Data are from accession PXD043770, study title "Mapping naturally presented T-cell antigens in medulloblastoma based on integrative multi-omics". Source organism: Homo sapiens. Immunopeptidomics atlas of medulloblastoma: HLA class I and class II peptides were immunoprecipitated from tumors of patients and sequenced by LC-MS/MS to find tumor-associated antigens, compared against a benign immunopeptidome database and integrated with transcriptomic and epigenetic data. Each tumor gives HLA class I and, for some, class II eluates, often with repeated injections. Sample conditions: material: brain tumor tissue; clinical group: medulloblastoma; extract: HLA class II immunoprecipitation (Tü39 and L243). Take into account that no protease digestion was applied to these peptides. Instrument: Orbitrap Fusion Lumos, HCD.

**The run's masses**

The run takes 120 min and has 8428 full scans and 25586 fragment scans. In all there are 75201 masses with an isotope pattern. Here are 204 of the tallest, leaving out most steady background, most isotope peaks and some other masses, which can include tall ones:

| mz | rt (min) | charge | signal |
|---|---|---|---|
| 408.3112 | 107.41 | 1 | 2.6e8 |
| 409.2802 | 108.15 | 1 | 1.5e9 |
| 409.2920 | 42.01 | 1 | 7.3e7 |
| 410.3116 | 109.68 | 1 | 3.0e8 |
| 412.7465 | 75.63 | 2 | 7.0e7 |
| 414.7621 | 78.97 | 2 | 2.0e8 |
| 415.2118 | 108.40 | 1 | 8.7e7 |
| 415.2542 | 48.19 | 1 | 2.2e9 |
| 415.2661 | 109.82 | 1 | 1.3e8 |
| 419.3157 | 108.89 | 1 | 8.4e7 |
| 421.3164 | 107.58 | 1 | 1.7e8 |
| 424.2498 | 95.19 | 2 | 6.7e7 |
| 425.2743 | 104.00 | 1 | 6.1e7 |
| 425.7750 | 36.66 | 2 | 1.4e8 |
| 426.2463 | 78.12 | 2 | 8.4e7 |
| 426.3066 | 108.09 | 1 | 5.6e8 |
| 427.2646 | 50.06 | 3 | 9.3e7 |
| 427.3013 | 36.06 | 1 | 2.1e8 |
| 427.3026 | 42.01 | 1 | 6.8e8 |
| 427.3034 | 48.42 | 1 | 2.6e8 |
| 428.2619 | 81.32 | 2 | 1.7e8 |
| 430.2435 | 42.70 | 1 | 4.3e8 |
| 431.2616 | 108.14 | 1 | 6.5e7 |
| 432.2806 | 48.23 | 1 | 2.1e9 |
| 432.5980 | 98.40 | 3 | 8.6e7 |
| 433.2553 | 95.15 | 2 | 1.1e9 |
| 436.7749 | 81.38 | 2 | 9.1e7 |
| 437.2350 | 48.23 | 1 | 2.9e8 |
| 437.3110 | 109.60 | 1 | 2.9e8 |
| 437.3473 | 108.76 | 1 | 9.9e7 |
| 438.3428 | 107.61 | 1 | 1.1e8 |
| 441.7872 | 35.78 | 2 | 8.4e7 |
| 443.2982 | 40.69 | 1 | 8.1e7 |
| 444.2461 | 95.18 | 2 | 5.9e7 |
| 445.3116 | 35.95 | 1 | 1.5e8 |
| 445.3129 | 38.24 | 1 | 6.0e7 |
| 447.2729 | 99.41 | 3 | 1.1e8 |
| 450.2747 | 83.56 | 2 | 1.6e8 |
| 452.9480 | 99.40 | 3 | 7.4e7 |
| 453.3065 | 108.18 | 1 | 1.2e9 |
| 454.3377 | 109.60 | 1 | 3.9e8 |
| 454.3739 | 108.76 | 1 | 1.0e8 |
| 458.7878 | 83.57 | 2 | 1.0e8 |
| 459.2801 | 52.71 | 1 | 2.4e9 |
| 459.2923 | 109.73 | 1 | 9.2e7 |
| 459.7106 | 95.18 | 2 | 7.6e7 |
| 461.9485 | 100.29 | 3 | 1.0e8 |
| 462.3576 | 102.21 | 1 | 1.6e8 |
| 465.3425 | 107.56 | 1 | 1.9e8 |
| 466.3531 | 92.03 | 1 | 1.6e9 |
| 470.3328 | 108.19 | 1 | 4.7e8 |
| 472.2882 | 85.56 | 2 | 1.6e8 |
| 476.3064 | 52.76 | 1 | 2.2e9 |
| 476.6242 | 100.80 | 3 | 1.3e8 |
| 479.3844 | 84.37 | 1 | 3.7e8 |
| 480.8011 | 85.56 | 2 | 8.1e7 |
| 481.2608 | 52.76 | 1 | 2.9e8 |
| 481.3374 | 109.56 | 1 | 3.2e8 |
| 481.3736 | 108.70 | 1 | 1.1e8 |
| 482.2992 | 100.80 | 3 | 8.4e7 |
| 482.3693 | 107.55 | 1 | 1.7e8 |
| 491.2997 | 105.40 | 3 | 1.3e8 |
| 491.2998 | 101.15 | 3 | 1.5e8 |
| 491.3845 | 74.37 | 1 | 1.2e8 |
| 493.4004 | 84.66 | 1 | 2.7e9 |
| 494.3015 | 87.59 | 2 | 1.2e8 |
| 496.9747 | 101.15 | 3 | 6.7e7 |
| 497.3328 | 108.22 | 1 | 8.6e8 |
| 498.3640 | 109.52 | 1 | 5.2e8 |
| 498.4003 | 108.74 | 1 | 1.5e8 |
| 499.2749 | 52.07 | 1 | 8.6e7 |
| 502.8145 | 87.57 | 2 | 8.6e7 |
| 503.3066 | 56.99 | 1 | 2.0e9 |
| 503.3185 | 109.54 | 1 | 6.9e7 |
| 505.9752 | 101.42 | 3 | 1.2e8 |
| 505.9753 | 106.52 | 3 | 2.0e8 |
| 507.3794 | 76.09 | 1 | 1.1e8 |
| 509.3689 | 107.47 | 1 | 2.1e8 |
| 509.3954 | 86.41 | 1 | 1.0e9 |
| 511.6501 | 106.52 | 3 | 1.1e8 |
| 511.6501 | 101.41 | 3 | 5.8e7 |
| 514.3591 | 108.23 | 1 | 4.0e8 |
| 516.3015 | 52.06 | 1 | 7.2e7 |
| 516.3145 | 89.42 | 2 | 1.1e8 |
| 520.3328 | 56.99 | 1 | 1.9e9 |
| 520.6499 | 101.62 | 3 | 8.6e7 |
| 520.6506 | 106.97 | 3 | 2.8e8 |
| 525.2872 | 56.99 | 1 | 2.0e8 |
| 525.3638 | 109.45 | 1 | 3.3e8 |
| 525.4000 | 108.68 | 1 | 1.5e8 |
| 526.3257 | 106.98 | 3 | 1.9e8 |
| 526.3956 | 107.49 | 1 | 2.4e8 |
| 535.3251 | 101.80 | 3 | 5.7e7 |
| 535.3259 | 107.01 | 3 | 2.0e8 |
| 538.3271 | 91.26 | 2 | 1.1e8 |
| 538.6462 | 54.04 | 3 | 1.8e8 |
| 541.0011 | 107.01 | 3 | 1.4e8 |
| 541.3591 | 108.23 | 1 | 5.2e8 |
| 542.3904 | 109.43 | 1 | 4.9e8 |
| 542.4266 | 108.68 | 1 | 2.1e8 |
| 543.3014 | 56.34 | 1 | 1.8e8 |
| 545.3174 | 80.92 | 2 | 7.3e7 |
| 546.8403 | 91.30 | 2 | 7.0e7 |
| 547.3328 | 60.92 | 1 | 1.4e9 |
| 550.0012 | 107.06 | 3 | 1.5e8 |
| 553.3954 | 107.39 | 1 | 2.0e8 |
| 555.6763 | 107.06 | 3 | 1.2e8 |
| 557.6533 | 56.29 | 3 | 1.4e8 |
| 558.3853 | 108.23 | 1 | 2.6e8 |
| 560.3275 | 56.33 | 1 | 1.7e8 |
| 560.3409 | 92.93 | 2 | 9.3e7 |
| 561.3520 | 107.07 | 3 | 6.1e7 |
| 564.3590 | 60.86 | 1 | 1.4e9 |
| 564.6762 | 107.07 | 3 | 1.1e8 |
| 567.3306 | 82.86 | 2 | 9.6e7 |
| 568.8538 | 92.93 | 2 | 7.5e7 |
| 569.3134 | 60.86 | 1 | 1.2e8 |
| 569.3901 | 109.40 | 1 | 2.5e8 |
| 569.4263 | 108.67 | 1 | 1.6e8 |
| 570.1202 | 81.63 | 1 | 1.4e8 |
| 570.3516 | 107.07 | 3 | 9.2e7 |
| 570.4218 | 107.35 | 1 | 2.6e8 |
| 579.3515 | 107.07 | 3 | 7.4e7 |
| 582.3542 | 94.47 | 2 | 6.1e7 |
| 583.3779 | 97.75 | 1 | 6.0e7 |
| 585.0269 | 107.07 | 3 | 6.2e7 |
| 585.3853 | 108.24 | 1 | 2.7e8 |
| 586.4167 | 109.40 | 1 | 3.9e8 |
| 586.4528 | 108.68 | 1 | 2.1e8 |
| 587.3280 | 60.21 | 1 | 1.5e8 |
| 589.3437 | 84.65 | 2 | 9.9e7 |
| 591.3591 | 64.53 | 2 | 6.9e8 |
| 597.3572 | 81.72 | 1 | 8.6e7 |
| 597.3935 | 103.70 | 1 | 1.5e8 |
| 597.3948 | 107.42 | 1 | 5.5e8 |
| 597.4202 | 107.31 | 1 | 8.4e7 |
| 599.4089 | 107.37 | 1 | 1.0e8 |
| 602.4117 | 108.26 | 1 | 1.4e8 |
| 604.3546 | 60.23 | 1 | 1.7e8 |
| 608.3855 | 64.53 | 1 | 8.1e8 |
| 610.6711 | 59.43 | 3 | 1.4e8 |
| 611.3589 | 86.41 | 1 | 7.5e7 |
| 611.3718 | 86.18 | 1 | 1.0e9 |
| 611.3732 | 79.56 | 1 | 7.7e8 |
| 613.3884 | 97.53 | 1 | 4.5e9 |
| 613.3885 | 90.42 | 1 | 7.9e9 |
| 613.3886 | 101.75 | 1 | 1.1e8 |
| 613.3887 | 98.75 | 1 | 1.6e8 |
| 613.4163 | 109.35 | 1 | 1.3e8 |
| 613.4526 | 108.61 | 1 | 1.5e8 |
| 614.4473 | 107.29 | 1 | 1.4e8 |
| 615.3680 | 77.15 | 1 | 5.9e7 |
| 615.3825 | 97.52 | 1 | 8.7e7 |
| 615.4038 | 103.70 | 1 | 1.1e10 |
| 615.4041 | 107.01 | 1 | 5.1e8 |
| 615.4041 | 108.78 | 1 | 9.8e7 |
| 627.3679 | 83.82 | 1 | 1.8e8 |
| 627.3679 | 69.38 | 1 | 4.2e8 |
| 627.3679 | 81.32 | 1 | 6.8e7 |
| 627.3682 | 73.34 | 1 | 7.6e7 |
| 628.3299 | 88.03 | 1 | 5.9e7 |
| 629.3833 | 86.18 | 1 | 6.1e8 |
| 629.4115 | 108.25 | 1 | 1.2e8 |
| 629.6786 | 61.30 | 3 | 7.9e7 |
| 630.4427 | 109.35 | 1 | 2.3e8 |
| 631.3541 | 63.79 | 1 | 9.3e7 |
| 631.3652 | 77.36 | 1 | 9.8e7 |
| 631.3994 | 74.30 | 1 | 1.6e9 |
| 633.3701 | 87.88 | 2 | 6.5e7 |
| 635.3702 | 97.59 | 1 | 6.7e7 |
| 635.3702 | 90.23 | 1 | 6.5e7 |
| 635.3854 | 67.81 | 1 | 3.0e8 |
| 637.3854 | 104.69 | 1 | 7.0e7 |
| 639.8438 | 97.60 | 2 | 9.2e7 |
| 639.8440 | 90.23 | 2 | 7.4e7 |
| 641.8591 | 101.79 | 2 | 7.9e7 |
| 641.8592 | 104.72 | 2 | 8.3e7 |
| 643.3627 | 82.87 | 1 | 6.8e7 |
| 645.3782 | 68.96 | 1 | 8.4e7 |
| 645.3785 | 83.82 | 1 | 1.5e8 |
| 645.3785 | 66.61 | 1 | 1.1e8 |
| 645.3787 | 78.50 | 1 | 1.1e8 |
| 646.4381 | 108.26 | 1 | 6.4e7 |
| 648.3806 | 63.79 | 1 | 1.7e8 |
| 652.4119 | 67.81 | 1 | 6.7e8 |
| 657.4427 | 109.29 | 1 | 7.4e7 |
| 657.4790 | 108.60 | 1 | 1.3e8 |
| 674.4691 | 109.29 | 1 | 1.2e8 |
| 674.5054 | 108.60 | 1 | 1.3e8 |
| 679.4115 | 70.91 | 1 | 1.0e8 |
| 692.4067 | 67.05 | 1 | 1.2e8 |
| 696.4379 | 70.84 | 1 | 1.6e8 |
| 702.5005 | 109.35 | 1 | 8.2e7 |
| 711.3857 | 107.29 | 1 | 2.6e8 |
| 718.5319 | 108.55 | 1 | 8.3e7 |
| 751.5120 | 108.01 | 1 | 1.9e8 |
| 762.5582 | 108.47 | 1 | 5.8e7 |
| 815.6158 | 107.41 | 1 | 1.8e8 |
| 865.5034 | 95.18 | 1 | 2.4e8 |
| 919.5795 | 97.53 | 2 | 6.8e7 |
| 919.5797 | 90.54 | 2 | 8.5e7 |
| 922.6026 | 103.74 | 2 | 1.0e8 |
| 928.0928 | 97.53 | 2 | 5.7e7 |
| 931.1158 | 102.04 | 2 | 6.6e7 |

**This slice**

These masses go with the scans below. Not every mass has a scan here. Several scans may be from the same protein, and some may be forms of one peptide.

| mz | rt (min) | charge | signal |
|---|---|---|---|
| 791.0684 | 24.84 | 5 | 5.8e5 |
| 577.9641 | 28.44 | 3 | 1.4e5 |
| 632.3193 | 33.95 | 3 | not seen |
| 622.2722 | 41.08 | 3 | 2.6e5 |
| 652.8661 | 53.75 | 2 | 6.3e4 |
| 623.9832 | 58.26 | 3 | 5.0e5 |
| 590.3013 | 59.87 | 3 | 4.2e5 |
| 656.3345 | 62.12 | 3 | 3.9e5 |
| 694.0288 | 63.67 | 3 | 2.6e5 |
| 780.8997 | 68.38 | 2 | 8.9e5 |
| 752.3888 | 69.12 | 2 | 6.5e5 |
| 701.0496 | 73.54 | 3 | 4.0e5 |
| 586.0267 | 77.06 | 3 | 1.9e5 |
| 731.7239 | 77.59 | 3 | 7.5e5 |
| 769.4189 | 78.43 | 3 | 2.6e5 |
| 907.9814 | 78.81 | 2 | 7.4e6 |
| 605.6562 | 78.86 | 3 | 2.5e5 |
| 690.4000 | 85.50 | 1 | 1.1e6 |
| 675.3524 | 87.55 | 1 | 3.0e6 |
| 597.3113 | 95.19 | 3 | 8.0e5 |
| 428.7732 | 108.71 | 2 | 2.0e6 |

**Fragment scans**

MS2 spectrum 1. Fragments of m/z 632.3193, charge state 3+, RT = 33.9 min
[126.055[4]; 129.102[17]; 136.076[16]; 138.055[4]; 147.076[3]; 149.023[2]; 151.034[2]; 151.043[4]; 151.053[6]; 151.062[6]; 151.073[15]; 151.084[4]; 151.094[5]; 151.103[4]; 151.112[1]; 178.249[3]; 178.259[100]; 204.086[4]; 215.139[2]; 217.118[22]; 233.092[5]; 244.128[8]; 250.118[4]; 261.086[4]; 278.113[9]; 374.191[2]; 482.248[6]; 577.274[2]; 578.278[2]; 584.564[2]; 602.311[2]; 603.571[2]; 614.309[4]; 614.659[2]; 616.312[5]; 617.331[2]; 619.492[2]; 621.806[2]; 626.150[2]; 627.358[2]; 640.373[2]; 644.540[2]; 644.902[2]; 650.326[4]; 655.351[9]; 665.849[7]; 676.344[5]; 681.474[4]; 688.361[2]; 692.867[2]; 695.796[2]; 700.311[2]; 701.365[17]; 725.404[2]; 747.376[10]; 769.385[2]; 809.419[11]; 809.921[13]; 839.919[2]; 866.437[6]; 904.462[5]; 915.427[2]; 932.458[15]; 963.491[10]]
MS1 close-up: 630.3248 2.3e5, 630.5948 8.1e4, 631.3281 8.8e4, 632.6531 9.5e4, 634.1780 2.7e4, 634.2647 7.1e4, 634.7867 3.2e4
Peaks accounted for: 136.076 is Y immonium, 217.118 is y2, 250.118 is a2, 261.086 is b2-17, 278.113 is b2, 482.248 is y10(2+), 577.274 is internal PPSASH, 655.351 is internal PQSRSV, 769.385 is y8, 809.419 is y16(2+), 809.921 is y16(2+) 13C, 839.919 is b16(2+), 866.437 is y9, 904.462 is a8, 915.427 is b8-17, 932.458 is b8, 963.491 is y10
Peptide: YNPQSRSVPPSASHVAPT
How sure: 90%
Source protein: Ceruloplasmin (CP, P00450)

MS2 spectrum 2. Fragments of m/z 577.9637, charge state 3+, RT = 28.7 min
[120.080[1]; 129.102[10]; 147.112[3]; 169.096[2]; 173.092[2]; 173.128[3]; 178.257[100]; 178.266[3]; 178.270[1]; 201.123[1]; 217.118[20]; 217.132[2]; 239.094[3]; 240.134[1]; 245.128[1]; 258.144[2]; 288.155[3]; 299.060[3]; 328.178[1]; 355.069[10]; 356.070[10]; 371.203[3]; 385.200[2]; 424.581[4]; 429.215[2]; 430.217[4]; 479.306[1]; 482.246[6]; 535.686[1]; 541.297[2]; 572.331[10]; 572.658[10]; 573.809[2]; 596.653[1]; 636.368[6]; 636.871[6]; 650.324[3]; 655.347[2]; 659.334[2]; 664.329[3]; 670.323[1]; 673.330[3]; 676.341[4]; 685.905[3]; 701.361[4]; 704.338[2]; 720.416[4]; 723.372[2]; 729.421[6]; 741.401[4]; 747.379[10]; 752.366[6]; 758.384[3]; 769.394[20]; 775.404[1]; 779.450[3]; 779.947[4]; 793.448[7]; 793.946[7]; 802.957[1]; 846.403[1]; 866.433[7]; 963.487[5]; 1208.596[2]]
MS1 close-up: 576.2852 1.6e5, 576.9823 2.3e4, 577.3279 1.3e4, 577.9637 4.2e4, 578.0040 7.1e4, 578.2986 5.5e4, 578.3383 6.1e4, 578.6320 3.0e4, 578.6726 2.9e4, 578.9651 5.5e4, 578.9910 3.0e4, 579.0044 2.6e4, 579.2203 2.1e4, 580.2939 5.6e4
Compared with scan 1, this peptide measures about 163.07 Da lighter. Shared peaks include that scan's y2. Shifted by that mass, divided by the ion's charge: that scan's b8 to 769.394 (b7 here), b16(2+) to 758.384 (b15(2+) here).
Peaks accounted for: 217.118 is y2, 288.155 is y3, 385.200 is b7(2+), 482.246 is b9(2+), 655.347 is internal PQSRSV, 664.329 is y7-18, 670.323 is b6, 673.330 is b13(2+), 741.401 is a7, 752.366 is b7-17, 758.384 is b15(2+), 769.394 is b7, 866.433 is b8, 963.487 is b9, 1208.596 is b12
Peptide: NPQSRSVPPSASHVAPT
How sure: 99%
Source protein: Ceruloplasmin (CP, P00450)

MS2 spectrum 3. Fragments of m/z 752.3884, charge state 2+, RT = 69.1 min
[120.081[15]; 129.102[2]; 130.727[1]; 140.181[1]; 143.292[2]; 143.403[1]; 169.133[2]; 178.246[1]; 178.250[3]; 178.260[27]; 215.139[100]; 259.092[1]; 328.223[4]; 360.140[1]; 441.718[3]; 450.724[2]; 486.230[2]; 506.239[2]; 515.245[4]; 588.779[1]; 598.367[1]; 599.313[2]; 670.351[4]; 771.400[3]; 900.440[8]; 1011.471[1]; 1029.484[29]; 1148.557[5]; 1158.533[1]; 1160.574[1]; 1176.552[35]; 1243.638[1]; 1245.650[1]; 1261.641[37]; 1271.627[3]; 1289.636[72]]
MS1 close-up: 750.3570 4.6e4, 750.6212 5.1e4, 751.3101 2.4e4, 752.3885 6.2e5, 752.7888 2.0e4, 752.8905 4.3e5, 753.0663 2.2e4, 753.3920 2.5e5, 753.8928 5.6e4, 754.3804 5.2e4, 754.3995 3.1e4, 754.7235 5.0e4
Peaks accounted for: 120.081 is F immonium, 215.139 is y2, 259.092 is internal EE, 328.223 is y3, 360.140 is internal TEE, 441.718 is b8-18(2+), 450.724 is b8(2+), 486.230 is b4, 506.239 is b9-18(2+), 515.245 is b9(2+), 588.779 is b10(2+), 599.313 is b5, 670.351 is b6, 771.400 is b7, 900.440 is b8, 1011.471 is b9-18, 1029.484 is b9, 1148.557 is a10, 1158.533 is b10-18, 1176.552 is b10, 1261.641 is a11, 1271.627 is b11-18, 1289.636 is b11
Peptide: ERAELATEEFLPV
How sure: 99%
Source protein: 26S proteasome non-ATPase regulatory subunit 2 (PSMD2, Q13200)

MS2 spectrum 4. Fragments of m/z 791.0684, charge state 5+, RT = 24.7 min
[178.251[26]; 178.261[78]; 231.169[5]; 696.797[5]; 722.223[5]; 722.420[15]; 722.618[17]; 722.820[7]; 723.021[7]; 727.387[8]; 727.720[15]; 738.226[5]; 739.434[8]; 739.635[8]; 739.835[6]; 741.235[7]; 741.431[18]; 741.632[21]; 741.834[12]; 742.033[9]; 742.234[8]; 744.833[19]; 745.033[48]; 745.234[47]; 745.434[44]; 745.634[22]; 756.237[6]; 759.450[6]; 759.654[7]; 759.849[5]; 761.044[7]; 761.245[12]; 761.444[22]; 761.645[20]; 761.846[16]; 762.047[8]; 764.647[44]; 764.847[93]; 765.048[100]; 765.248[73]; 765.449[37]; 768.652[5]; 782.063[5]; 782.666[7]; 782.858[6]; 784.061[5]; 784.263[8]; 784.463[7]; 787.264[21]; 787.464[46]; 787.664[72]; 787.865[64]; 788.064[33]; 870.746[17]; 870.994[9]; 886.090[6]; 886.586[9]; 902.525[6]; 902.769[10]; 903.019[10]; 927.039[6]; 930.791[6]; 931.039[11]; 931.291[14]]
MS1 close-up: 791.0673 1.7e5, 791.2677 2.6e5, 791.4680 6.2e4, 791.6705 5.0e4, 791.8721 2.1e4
Peaks accounted for: none made
Peptide: no confident match

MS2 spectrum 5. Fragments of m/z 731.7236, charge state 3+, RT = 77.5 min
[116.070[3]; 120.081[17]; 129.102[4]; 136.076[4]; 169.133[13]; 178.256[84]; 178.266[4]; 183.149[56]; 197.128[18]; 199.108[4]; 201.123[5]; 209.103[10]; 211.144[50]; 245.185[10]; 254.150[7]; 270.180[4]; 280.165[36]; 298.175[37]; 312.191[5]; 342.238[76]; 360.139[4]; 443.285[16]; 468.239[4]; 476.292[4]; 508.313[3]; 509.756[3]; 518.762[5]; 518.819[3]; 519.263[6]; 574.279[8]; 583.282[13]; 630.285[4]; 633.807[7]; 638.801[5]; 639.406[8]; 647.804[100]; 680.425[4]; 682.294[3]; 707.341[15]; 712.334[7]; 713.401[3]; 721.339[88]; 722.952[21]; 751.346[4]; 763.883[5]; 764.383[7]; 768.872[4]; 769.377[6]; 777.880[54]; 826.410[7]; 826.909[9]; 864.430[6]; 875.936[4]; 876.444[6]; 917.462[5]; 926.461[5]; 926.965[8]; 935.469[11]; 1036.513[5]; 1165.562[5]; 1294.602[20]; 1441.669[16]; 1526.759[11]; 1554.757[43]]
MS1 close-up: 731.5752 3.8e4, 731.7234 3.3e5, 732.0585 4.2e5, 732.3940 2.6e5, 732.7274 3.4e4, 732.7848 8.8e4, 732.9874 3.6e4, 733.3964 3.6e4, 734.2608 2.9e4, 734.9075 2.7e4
Peaks accounted for: 120.081 is F immonium, 169.133 is internal PV-28, 183.149 is internal LP-28, 197.128 is internal PV, 199.108 is internal TP, 201.123 is internal VT, 209.103 is b2, 211.144 is internal LP, 245.185 is y2, 280.165 is internal PVT-18, 298.175 is internal PVT, 312.191 is internal TPI, 342.238 is y3, 360.139 is internal TEE, 443.285 is y4, 468.239 is b9(2+), 508.313 is internal PVTPI, 509.756 is b10-18(2+), 518.762 is b10(2+), 519.263 is b10(2+) 13C, 574.279 is b11-18(2+), 583.282 is b11(2+), 638.801 is b12-18(2+), 639.406 is y6, 647.804 is b12(2+), 712.334 is b13-18(2+), 721.339 is b13(2+), 751.346 is b7, 768.872 is b14-18(2+), 769.377 is b14-18(2+) 13C, 777.880 is b14(2+), 826.410 is b15(2+), 826.909 is b15(2+) 13C, 864.430 is b8, 875.936 is b16(2+), 876.444 is b16(2+) 13C, 917.462 is b9-18, 926.461 is b17(2+), 926.965 is b17(2+) 13C, 935.469 is b9, 1036.513 is b10, 1165.562 is b11, 1294.602 is b12, 1441.669 is b13, 1526.759 is a14, 1554.757 is b14
Peptide: AHGERAELATEEFLPVTPIL
How sure: 99%
Source protein: 26S proteasome non-ATPase regulatory subunit 2 (PSMD2, Q13200)

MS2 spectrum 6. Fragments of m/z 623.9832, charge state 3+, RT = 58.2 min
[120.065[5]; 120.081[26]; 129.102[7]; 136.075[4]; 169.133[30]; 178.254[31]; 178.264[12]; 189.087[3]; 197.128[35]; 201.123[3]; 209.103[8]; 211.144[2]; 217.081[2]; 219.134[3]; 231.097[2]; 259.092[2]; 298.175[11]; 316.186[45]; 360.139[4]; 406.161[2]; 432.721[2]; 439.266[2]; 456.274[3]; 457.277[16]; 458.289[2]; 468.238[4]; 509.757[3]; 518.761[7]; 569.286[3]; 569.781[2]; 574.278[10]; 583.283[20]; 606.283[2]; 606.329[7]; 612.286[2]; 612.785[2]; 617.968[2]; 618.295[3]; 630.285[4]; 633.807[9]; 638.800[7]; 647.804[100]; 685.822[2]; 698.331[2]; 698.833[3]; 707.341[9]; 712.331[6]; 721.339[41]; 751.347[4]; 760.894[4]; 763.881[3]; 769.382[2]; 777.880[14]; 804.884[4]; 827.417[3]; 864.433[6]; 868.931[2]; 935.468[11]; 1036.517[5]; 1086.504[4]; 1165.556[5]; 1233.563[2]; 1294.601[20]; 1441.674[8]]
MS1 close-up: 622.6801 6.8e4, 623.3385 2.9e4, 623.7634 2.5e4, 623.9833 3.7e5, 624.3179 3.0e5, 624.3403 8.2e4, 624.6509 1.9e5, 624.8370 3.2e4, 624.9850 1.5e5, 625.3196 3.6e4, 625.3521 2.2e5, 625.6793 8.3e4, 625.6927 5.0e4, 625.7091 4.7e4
Compared with scan 5, this peptide measures about 323.22 Da lighter. Shared peaks include that scan's b10(2+), b11, b11(2+), b12, b12(2+), b13, b13(2+) and b14(2+). Moved by the same mass: scan 5's y4 to 120.065 (y1 here), y6 to 316.186 (y3 here).
Peaks accounted for: 120.065 is y1, 120.081 is F immonium, 169.133 is internal PV-28, 197.128 is internal PV, 201.123 is y2-18, 209.103 is b2, 211.144 is internal LP, 219.134 is y2, 231.097 is internal TE, 259.092 is internal EE, 298.175 is y3-18, 316.186 is y3, 360.139 is internal TEE, 406.161 is internal EEF, 432.721 is b8(2+), 468.238 is b9(2+), 509.757 is b10-18(2+), 518.761 is b10(2+), 574.278 is b11-18(2+), 583.283 is b11(2+), 638.800 is b12-18(2+), 647.804 is b12(2+), 712.331 is b13-18(2+), 721.339 is b13(2+), 751.347 is b7, 777.880 is b14(2+), 864.433 is b8, 935.468 is b9, 1036.517 is b10, 1165.556 is b11, 1294.601 is b12, 1441.674 is b13
Peptide: AHGERAELATEEFLPVT
How sure: 99%
Source protein: 26S proteasome non-ATPase regulatory subunit 2 (PSMD2, Q13200)

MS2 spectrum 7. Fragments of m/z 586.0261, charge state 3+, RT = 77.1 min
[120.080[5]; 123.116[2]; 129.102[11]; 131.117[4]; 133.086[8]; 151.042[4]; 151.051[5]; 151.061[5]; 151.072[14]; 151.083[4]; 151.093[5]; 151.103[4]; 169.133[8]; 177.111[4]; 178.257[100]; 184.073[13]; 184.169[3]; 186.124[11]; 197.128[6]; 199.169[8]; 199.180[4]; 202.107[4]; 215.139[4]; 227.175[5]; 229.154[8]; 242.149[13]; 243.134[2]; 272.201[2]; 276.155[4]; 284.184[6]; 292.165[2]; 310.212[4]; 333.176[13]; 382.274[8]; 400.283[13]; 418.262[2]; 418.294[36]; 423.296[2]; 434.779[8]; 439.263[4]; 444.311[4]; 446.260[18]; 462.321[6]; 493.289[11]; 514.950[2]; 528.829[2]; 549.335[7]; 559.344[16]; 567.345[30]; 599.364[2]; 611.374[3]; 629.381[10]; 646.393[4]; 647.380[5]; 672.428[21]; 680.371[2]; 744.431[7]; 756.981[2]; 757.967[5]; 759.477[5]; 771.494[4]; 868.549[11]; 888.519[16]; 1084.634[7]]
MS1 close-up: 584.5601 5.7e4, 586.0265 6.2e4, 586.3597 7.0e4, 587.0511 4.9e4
Peaks accounted for: 242.149 is b2, 276.155 is y2, 310.212 is internal PVL, 333.176 is y3, 423.296 is internal PVLL, 434.779 is y8(2+), 446.260 is y4, 493.289 is b8(2+), 559.344 is y5, 599.364 is b10(2+), 646.393 is b5, 672.428 is y6, 757.967 is y13(2+), 759.477 is b6, 771.494 is y7, 868.549 is y8, 888.519 is b7, 1084.634 is b9
Peptide: LQYKLLEPVLLLGKE
How sure: 99%
Source protein: Small ribosomal subunit protein uS9 (RPS16, P62249)

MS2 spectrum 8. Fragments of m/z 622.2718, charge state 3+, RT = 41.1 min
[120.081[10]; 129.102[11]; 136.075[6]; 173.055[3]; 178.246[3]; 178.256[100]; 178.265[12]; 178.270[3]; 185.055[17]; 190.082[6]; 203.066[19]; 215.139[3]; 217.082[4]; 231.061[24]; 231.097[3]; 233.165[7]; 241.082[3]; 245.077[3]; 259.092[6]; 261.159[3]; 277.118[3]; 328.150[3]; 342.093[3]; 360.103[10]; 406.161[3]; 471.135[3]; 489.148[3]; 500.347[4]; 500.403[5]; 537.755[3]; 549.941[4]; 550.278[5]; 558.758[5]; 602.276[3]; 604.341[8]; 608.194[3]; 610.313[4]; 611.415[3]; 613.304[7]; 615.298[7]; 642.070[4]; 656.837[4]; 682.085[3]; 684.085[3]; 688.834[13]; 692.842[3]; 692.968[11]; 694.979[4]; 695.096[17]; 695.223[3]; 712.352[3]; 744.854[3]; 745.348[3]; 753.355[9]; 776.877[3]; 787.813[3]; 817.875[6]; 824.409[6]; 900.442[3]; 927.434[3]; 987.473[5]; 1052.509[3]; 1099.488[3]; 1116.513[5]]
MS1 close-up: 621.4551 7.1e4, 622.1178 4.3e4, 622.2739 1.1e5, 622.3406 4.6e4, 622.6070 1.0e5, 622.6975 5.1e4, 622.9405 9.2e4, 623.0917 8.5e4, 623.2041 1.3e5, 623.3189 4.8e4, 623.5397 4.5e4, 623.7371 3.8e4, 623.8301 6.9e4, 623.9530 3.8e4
Peaks accounted for: 120.081 is F immonium, 173.055 is y2-17, 190.082 is y2, 203.066 is a2, 231.061 is b2, 342.093 is b3-18, 360.103 is b3, 406.161 is internal EEF, 471.135 is b4-18, 489.148 is b4, 558.758 is y10(2+), 615.298 is y11(2+), 656.837 is y12-64(2+), 688.834 is y12(2+), 753.355 is y13(2+), 817.875 is y14(2+), 900.442 is y8, 987.473 is y9, 1052.509 is y10-64, 1099.488 is y10-17, 1116.513 is y10
Peptide: DDEEFIESNKM[Oxidation]HAING
How sure: 99%
Source protein: Ceruloplasmin (CP, P00450)

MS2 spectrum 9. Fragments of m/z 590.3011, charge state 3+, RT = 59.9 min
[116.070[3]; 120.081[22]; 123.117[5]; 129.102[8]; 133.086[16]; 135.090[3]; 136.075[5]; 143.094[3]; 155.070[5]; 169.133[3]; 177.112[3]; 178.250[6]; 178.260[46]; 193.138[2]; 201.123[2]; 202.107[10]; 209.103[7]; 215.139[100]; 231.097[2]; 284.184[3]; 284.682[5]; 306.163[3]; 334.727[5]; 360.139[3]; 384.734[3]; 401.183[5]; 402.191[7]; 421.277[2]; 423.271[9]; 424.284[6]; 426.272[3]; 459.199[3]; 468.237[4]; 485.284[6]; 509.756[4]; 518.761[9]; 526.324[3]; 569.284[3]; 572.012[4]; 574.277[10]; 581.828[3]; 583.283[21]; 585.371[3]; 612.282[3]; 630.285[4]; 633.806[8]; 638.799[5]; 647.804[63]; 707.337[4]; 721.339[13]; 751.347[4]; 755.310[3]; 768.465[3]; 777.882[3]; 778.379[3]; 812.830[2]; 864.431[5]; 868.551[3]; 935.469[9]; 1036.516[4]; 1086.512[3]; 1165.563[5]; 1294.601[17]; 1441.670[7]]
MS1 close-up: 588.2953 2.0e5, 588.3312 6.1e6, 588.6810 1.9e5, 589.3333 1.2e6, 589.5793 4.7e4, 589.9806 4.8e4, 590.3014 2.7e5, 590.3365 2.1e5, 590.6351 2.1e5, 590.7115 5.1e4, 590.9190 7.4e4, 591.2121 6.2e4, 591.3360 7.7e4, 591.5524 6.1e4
Against scan 6, the neutral mass is about 101.05 Da lighter. The peaks in common include scan 6's b10(2+), b11, b11(2+), b12, b12(2+), b13, b13(2+) and b14(2+). Shifted by that mass: that scan's y3 to 215.139 (y2 here).
Peaks accounted for: 120.081 is F immonium, 209.103 is b2, 215.139 is y2, 231.097 is internal TE, 360.139 is internal TEE, 468.237 is b9(2+), 509.756 is b10-18(2+), 518.761 is b10(2+), 574.277 is b11-18(2+), 583.283 is b11(2+), 638.799 is b12-18(2+), 647.804 is b12(2+), 721.339 is b13(2+), 751.347 is b7, 777.882 is b14(2+), 778.379 is b14(2+) 13C, 864.431 is b8, 935.469 is b9, 1036.516 is b10, 1165.563 is b11, 1294.601 is b12, 1441.670 is b13
Peptide: AHGERAELATEEFLPV
How sure: 99%
Source protein: 26S proteasome non-ATPase regulatory subunit 2 (PSMD2, Q13200)

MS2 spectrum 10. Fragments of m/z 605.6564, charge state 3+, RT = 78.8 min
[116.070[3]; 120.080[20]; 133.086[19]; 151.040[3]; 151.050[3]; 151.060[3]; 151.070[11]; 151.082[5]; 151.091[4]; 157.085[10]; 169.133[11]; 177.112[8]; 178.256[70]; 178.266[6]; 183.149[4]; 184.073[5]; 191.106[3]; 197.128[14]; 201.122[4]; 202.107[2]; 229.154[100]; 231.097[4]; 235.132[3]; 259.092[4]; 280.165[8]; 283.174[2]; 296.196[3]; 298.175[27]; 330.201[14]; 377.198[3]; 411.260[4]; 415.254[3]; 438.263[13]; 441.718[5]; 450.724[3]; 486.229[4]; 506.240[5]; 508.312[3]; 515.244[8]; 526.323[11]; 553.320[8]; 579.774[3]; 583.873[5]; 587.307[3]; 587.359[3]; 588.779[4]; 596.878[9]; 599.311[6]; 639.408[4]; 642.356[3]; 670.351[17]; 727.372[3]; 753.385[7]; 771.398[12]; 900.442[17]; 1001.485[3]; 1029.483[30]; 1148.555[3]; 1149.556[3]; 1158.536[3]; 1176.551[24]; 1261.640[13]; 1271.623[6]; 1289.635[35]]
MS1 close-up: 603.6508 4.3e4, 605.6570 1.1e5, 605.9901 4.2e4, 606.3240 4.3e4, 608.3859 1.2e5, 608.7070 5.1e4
Relative to scan 3, the neutral mass is about 311.19 Da heavier. The peaks in common include that scan's b7, b8, b8(2+), b9, b9(2+), b10, b10(2+) and b11. Shifted by that mass: that scan's y2 to 526.323 (y5 here), y3 to 639.408 (y6 here).
Peaks accounted for: 120.080 is F immonium, 169.133 is internal PV-28, 197.128 is internal PV, 201.122 is internal VT, 229.154 is y2, 231.097 is internal TE, 259.092 is internal EE, 280.165 is internal PVT-18, 298.175 is internal PVT, 330.201 is y3, 377.198 is b7-18(2+), 411.260 is y4-18, 441.718 is b8-18(2+), 450.724 is b8(2+), 486.229 is b4, 506.240 is b9-18(2+), 508.312 is y5-18, 515.244 is b9(2+), 526.323 is y5, 579.774 is b10-18(2+), 588.779 is b10(2+), 599.311 is b5, 639.408 is y6, 642.356 is a6, 670.351 is b6, 753.385 is b7-18, 771.398 is b7, 900.442 is b8, 1001.485 is a9, 1029.483 is b9, 1148.555 is a10, 1149.556 is a10 13C, 1158.536 is b10-18, 1176.551 is b10, 1261.640 is a11, 1271.623 is b11-18, 1289.635 is b11
Peptide: ERAELATEEFLPVTPI
How sure: 99%
Source protein: 26S proteasome non-ATPase regulatory subunit 2 (PSMD2, Q13200)

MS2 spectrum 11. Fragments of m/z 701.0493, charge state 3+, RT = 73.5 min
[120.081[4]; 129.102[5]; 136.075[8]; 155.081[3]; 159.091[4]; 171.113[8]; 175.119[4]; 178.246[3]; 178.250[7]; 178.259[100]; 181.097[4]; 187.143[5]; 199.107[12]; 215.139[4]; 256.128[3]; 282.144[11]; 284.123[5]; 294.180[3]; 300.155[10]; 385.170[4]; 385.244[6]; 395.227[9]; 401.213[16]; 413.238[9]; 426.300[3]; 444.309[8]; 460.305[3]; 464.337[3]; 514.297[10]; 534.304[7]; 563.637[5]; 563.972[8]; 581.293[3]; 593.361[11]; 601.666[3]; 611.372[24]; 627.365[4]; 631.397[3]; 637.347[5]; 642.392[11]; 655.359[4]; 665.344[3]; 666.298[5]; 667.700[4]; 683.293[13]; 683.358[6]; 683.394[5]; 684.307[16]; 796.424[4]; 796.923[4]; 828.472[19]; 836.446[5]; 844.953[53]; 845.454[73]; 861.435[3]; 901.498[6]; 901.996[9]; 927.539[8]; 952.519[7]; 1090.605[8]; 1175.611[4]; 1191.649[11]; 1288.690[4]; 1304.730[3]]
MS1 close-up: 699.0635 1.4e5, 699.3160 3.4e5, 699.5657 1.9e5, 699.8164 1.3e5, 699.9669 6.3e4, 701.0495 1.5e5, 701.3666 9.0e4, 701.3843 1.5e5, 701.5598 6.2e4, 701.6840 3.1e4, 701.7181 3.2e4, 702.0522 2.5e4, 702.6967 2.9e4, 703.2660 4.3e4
Peaks accounted for: 136.075 is Y immonium, 159.091 is W immonium, 171.113 is a2, 175.119 is y1, 181.097 is b2-18, 199.107 is b2, 282.144 is b3-18, 284.123 is internal PGE, 300.155 is b3, 385.170 is internal PGET, 385.244 is a4, 395.227 is b4-18, 401.213 is y3, 413.238 is b4, 514.297 is y4, 642.392 is y5, 796.424 is y13(2+), 796.923 is y13(2+) 13C, 828.472 is y6, 836.446 is y14-17(2+), 844.953 is y14(2+), 845.454 is y14(2+) 13C, 901.498 is y15(2+), 901.996 is y15(2+) 13C, 927.539 is y7, 1090.605 is y8, 1191.649 is y9, 1304.730 is y10
Peptide: TPTLPGETLTYVWKIPER
How sure: 99%
Source protein: Ceruloplasmin (CP, P00450)

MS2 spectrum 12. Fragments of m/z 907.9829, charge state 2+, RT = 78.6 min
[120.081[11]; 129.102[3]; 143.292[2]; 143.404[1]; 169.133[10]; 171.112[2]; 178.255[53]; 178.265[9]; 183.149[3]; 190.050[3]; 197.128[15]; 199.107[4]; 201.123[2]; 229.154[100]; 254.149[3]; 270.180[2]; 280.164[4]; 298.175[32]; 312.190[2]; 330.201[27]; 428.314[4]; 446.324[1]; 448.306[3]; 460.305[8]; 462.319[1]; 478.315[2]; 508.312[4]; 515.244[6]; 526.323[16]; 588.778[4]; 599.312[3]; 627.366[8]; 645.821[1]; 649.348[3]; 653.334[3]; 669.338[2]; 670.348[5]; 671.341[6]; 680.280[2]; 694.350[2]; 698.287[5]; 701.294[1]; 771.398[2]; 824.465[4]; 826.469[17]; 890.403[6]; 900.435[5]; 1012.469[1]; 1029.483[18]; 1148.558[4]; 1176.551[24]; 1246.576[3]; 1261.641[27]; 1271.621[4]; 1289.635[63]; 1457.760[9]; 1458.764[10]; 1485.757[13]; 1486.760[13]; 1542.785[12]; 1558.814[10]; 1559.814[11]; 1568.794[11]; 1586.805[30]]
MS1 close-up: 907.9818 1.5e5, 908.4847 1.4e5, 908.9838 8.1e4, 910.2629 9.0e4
Same neutral mass as scan 10, in a different charge state and at about the same time. Shared peaks include scan 10's b9, b9(2+), b10, b10(2+), b11, y2, y3 and y5.
Peaks accounted for: 120.081 is F immonium, 169.133 is internal PV-28, 171.112 is internal TP-28, 197.128 is internal PV, 199.107 is internal TP, 201.123 is internal VT, 229.154 is y2, 280.164 is internal PVT-18, 298.175 is internal PVT, 312.190 is y3-18, 330.201 is y3, 508.312 is y5-18, 515.244 is b9(2+), 526.323 is y5, 588.778 is b10(2+), 599.312 is b5, 670.348 is b6, 771.398 is b7, 900.435 is b8, 1029.483 is b9, 1148.558 is a10, 1176.551 is b10, 1261.641 is a11, 1271.621 is b11-18, 1289.635 is b11, 1457.760 is a13, 1458.764 is y13, 1485.757 is b13, 1486.760 is b13 13C, 1558.814 is a14, 1559.814 is a14 13C, 1568.794 is b14-18, 1586.805 is b14
Peptide: ERAELATEEFLPVTPI
How sure: 99%
Source protein: 26S proteasome non-ATPase regulatory subunit 2 (PSMD2, Q13200)

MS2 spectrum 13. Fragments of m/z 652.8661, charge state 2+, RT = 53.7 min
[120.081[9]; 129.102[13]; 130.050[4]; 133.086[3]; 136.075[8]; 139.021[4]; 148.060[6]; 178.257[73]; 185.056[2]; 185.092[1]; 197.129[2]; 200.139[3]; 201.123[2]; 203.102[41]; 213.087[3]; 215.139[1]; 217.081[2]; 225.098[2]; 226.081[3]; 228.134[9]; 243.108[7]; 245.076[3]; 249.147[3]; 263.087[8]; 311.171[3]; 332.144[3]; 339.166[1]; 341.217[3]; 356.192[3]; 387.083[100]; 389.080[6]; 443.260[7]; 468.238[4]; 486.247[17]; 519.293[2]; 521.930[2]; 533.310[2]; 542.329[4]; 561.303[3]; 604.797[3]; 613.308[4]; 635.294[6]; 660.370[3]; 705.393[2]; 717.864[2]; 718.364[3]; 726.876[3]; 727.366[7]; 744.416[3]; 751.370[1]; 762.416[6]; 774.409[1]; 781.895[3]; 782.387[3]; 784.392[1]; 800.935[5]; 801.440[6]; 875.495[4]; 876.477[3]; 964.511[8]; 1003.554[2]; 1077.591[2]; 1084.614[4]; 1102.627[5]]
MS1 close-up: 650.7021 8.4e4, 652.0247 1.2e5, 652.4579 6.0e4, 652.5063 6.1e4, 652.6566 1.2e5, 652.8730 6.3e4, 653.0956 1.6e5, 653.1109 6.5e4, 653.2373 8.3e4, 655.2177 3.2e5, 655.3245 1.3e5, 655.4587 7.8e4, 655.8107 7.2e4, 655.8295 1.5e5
Peaks accounted for: none made
Peptide: none found

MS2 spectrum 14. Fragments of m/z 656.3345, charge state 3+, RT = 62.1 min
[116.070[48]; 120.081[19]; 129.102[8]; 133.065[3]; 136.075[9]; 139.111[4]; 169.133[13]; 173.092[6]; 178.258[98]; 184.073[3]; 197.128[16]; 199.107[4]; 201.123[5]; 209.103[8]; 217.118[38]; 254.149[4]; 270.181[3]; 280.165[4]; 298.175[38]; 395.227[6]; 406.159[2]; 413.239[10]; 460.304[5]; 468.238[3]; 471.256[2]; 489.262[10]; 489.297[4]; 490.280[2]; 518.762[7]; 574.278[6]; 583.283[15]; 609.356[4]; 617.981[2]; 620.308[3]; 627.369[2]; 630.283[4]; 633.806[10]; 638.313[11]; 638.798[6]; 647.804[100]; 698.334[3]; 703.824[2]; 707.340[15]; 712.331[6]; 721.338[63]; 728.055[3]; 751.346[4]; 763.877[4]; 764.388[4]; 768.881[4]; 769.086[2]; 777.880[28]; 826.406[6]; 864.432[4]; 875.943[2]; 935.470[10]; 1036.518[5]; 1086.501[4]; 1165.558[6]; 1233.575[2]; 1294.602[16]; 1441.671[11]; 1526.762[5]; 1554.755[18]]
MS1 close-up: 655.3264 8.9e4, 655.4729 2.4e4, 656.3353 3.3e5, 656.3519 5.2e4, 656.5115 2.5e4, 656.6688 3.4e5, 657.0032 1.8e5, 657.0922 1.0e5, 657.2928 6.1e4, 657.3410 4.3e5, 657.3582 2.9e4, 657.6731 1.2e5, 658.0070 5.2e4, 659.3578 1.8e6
Compared with scan 6, the neutral mass is about 97.05 Da heavier. Recurring here: scan 6's b10(2+), b11, b11(2+), b12, b12(2+), b13, b13(2+) and b14(2+). Shifted by that mass: that scan's y1 to 217.118 (y2 here), y3 to 413.239 (y4 here).
Peaks accounted for: 116.070 is y1, 120.081 is F immonium, 169.133 is internal PV-28, 173.092 is internal AT, 197.128 is internal PV, 199.107 is y2-18, 201.123 is internal VT, 209.103 is b2, 217.118 is y2, 298.175 is y3-18, 395.227 is y4-18, 406.159 is internal EEF, 413.239 is y4, 468.238 is b9(2+), 518.762 is b10(2+), 574.278 is b11-18(2+), 583.283 is b11(2+), 638.798 is b12-18(2+), 647.804 is b12(2+), 712.331 is b13-18(2+), 721.338 is b13(2+), 751.346 is b7, 768.881 is b14-18(2+), 777.880 is b14(2+), 826.406 is b15(2+), 864.432 is b8, 875.943 is b16(2+), 935.470 is b9, 1036.518 is b10, 1165.558 is b11, 1294.602 is b12, 1441.671 is b13, 1526.762 is a14, 1554.755 is b14
Peptide: AHGERAELATEEFLPVTP
How sure: 99%
Source protein: 26S proteasome non-ATPase regulatory subunit 2 (PSMD2, Q13200)

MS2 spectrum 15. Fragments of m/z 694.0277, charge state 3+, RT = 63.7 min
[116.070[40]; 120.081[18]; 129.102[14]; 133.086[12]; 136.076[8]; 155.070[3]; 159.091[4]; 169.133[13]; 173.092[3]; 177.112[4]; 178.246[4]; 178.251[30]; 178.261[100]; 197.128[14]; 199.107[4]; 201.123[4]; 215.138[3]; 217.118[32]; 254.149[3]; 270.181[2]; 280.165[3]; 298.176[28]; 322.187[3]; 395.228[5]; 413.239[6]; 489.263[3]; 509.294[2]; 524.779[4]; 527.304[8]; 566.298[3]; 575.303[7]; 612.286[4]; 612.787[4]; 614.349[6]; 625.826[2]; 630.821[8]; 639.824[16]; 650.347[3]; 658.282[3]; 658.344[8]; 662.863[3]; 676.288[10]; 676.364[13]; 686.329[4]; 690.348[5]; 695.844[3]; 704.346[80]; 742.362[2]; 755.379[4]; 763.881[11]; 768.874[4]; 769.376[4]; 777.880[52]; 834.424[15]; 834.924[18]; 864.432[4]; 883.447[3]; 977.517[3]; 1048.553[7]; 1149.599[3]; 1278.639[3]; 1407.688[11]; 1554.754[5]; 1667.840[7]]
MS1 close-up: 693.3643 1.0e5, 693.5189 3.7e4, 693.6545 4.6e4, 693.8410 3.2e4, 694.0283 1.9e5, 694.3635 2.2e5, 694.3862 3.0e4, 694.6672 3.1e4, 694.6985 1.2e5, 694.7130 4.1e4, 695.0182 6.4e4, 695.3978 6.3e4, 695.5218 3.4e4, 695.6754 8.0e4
Compared with scan 14, this peptide measures about 113.08 Da heavier. Shared peaks include that scan's y1, y2 and y4. Shifted by that mass, divided by the ion's charge: that scan's b2 to 322.187 (b3 here), b7 to 864.432 (b8 here), b8 to 977.517 (b9 here), b9 to 1048.553 (b10 here), b9(2+) to 524.779 (b10(2+) here).
Peaks accounted for: 116.070 is y1, 120.081 is F immonium, 169.133 is internal PV-28, 173.092 is internal AT, 197.128 is internal PV, 199.107 is y2-18, 201.123 is internal VT, 217.118 is y2, 298.176 is y3-18, 322.187 is b3, 395.228 is y4-18, 413.239 is y4, 489.263 is b9(2+), 524.779 is b10(2+), 566.298 is b11-18(2+), 575.303 is b11(2+), 630.821 is b12-18(2+), 639.824 is b12(2+), 704.346 is b13(2+), 768.874 is b14-18(2+), 769.376 is b14-18(2+) 13C, 777.880 is b14(2+), 834.424 is b15(2+), 834.924 is b15(2+) 13C, 864.432 is b8, 977.517 is b9, 1048.553 is b10, 1149.599 is b11, 1278.639 is b12, 1407.688 is b13, 1554.754 is b14, 1667.840 is b15
Peptide: LAHGERAELATEEFLPVTP
How sure: 99%
Source protein: 26S proteasome non-ATPase regulatory subunit 2 (PSMD2, Q13200)

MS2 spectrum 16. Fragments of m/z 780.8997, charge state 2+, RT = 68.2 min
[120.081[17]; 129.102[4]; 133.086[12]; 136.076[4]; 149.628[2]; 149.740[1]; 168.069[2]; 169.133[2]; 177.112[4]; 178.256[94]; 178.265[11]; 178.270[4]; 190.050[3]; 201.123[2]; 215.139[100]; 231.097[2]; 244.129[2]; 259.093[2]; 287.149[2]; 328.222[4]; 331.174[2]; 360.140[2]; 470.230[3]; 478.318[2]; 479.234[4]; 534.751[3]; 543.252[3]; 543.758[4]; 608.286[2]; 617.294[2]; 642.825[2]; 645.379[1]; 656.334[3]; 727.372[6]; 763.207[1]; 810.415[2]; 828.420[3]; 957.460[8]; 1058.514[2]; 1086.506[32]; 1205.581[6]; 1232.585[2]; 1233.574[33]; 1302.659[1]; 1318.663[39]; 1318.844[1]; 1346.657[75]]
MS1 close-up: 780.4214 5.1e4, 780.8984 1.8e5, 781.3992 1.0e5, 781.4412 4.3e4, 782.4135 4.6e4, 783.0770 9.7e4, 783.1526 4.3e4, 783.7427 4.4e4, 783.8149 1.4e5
Compared with scan 3, this peptide measures about 57.02 Da heavier. The peaks in common include that scan's y2 and y3. Shifted by that mass: that scan's b4 to 543.252 (b5 here), b5 to 656.334 (b6 here), b6 to 727.372 (b7 here), b7 to 828.420 (b8 here), b8 to 957.460 (b9 here).
Peaks accounted for: 120.081 is F immonium, 215.139 is y2, 231.097 is internal TE, 259.093 is internal EE, 328.222 is y3, 360.140 is internal TEE, 470.230 is b9-18(2+), 479.234 is b9(2+), 534.751 is b10-18(2+), 543.252 is b5, 543.758 is b10(2+), 608.286 is b11-18(2+), 617.294 is b11(2+), 656.334 is b6, 727.372 is b7, 810.415 is b8-18, 828.420 is b8, 957.460 is b9, 1058.514 is a10, 1086.506 is b10, 1205.581 is a11, 1233.574 is b11, 1318.663 is a12, 1346.657 is b12
Peptide: GERAELATEEFLPV
How sure: 99%
Source protein: 26S proteasome non-ATPase regulatory subunit 2 (PSMD2, Q13200)

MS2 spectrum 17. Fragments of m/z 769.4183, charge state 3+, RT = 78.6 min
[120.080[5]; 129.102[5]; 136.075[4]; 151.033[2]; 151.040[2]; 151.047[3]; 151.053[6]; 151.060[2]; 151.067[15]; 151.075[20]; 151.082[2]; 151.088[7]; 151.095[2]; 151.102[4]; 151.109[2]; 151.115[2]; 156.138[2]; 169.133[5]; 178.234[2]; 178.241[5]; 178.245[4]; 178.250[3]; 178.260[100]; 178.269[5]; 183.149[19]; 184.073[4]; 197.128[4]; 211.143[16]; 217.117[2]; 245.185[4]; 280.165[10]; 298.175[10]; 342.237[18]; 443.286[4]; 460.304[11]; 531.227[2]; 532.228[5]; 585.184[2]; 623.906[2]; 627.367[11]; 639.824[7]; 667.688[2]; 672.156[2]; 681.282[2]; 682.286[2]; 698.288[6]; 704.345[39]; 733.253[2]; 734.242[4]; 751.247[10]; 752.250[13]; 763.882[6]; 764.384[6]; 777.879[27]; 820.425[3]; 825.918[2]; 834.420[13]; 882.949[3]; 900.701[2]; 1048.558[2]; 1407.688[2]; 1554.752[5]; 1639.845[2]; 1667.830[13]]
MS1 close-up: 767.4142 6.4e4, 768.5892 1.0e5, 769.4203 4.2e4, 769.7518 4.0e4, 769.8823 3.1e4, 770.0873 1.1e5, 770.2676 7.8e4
Against scan 5, this peptide measures about 113.08 Da heavier. Shared peaks include that scan's y2, y3 and y4. Shifted by that mass, divided by the ion's charge: scan 5's b9 to 1048.558 (b10 here), b11(2+) to 639.824 (b12(2+) here), b12 to 1407.688 (b13 here), b12(2+) to 704.345 (b13(2+) here), b13 to 1554.752 (b14 here).
Peaks accounted for: 120.080 is F immonium, 245.185 is y2, 280.165 is internal PVT-18, 298.175 is internal PVT, 342.237 is y3, 443.286 is y4, 639.824 is b12(2+), 704.345 is b13(2+), 777.879 is b14(2+), 834.420 is b15(2+), 882.949 is b16(2+), 1048.558 is b10, 1407.688 is b13, 1554.752 is b14, 1639.845 is a15, 1667.830 is b15
Peptide: LAHGERAELATEEFLPVTPIL
How sure: 90%
Source protein: 26S proteasome non-ATPase regulatory subunit 2 (PSMD2, Q13200)

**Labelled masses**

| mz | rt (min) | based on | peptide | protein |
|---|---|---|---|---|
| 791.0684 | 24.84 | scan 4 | unknown | - |
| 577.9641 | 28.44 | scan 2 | NPQSRSVPPSASHVAPT | CP |
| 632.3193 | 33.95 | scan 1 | YNPQSRSVPPSASHVAPT | CP |
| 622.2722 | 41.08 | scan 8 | DDEEFIESNKM[Oxidation]HAING | CP |
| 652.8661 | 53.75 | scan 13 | unknown | - |
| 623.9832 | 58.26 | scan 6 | AHGERAELATEEFLPVT | PSMD2 |
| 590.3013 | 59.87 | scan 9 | AHGERAELATEEFLPV | PSMD2 |
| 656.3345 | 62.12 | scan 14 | AHGERAELATEEFLPVTP | PSMD2 |
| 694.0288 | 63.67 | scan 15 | LAHGERAELATEEFLPVTP | PSMD2 |
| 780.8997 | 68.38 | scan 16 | GERAELATEEFLPV | PSMD2 |
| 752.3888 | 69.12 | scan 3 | ERAELATEEFLPV | PSMD2 |
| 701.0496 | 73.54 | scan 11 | TPTLPGETLTYVWKIPER | CP |
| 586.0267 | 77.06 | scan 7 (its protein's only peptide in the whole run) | LQYKLLEPVLLLGKE | RPS16 (rests on one peptide) |
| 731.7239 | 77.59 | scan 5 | AHGERAELATEEFLPVTPIL | PSMD2 |
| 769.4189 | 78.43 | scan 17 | LAHGERAELATEEFLPVTPIL | PSMD2 |
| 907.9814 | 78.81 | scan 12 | ERAELATEEFLPVTPI | PSMD2 |
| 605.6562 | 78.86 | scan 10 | ERAELATEEFLPVTPI | PSMD2 |
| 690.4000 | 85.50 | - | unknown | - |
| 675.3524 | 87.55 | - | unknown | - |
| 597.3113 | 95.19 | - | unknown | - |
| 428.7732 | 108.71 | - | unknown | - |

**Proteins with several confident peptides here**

- Scans 1, 2, 8 and 11: 4 peptides of Ceruloplasmin (CP, P00450). These scans cover residues 495-512, 847-864 and 948-963 of its 1065 residues.
- Scans 3, 5, 6, 9, 10, 12, 14, 15, 16 and 17: 9 peptides of 26S proteasome non-ATPase regulatory subunit 2 (PSMD2, Q13200). These scans cover residues 874-894 of its 908 residues.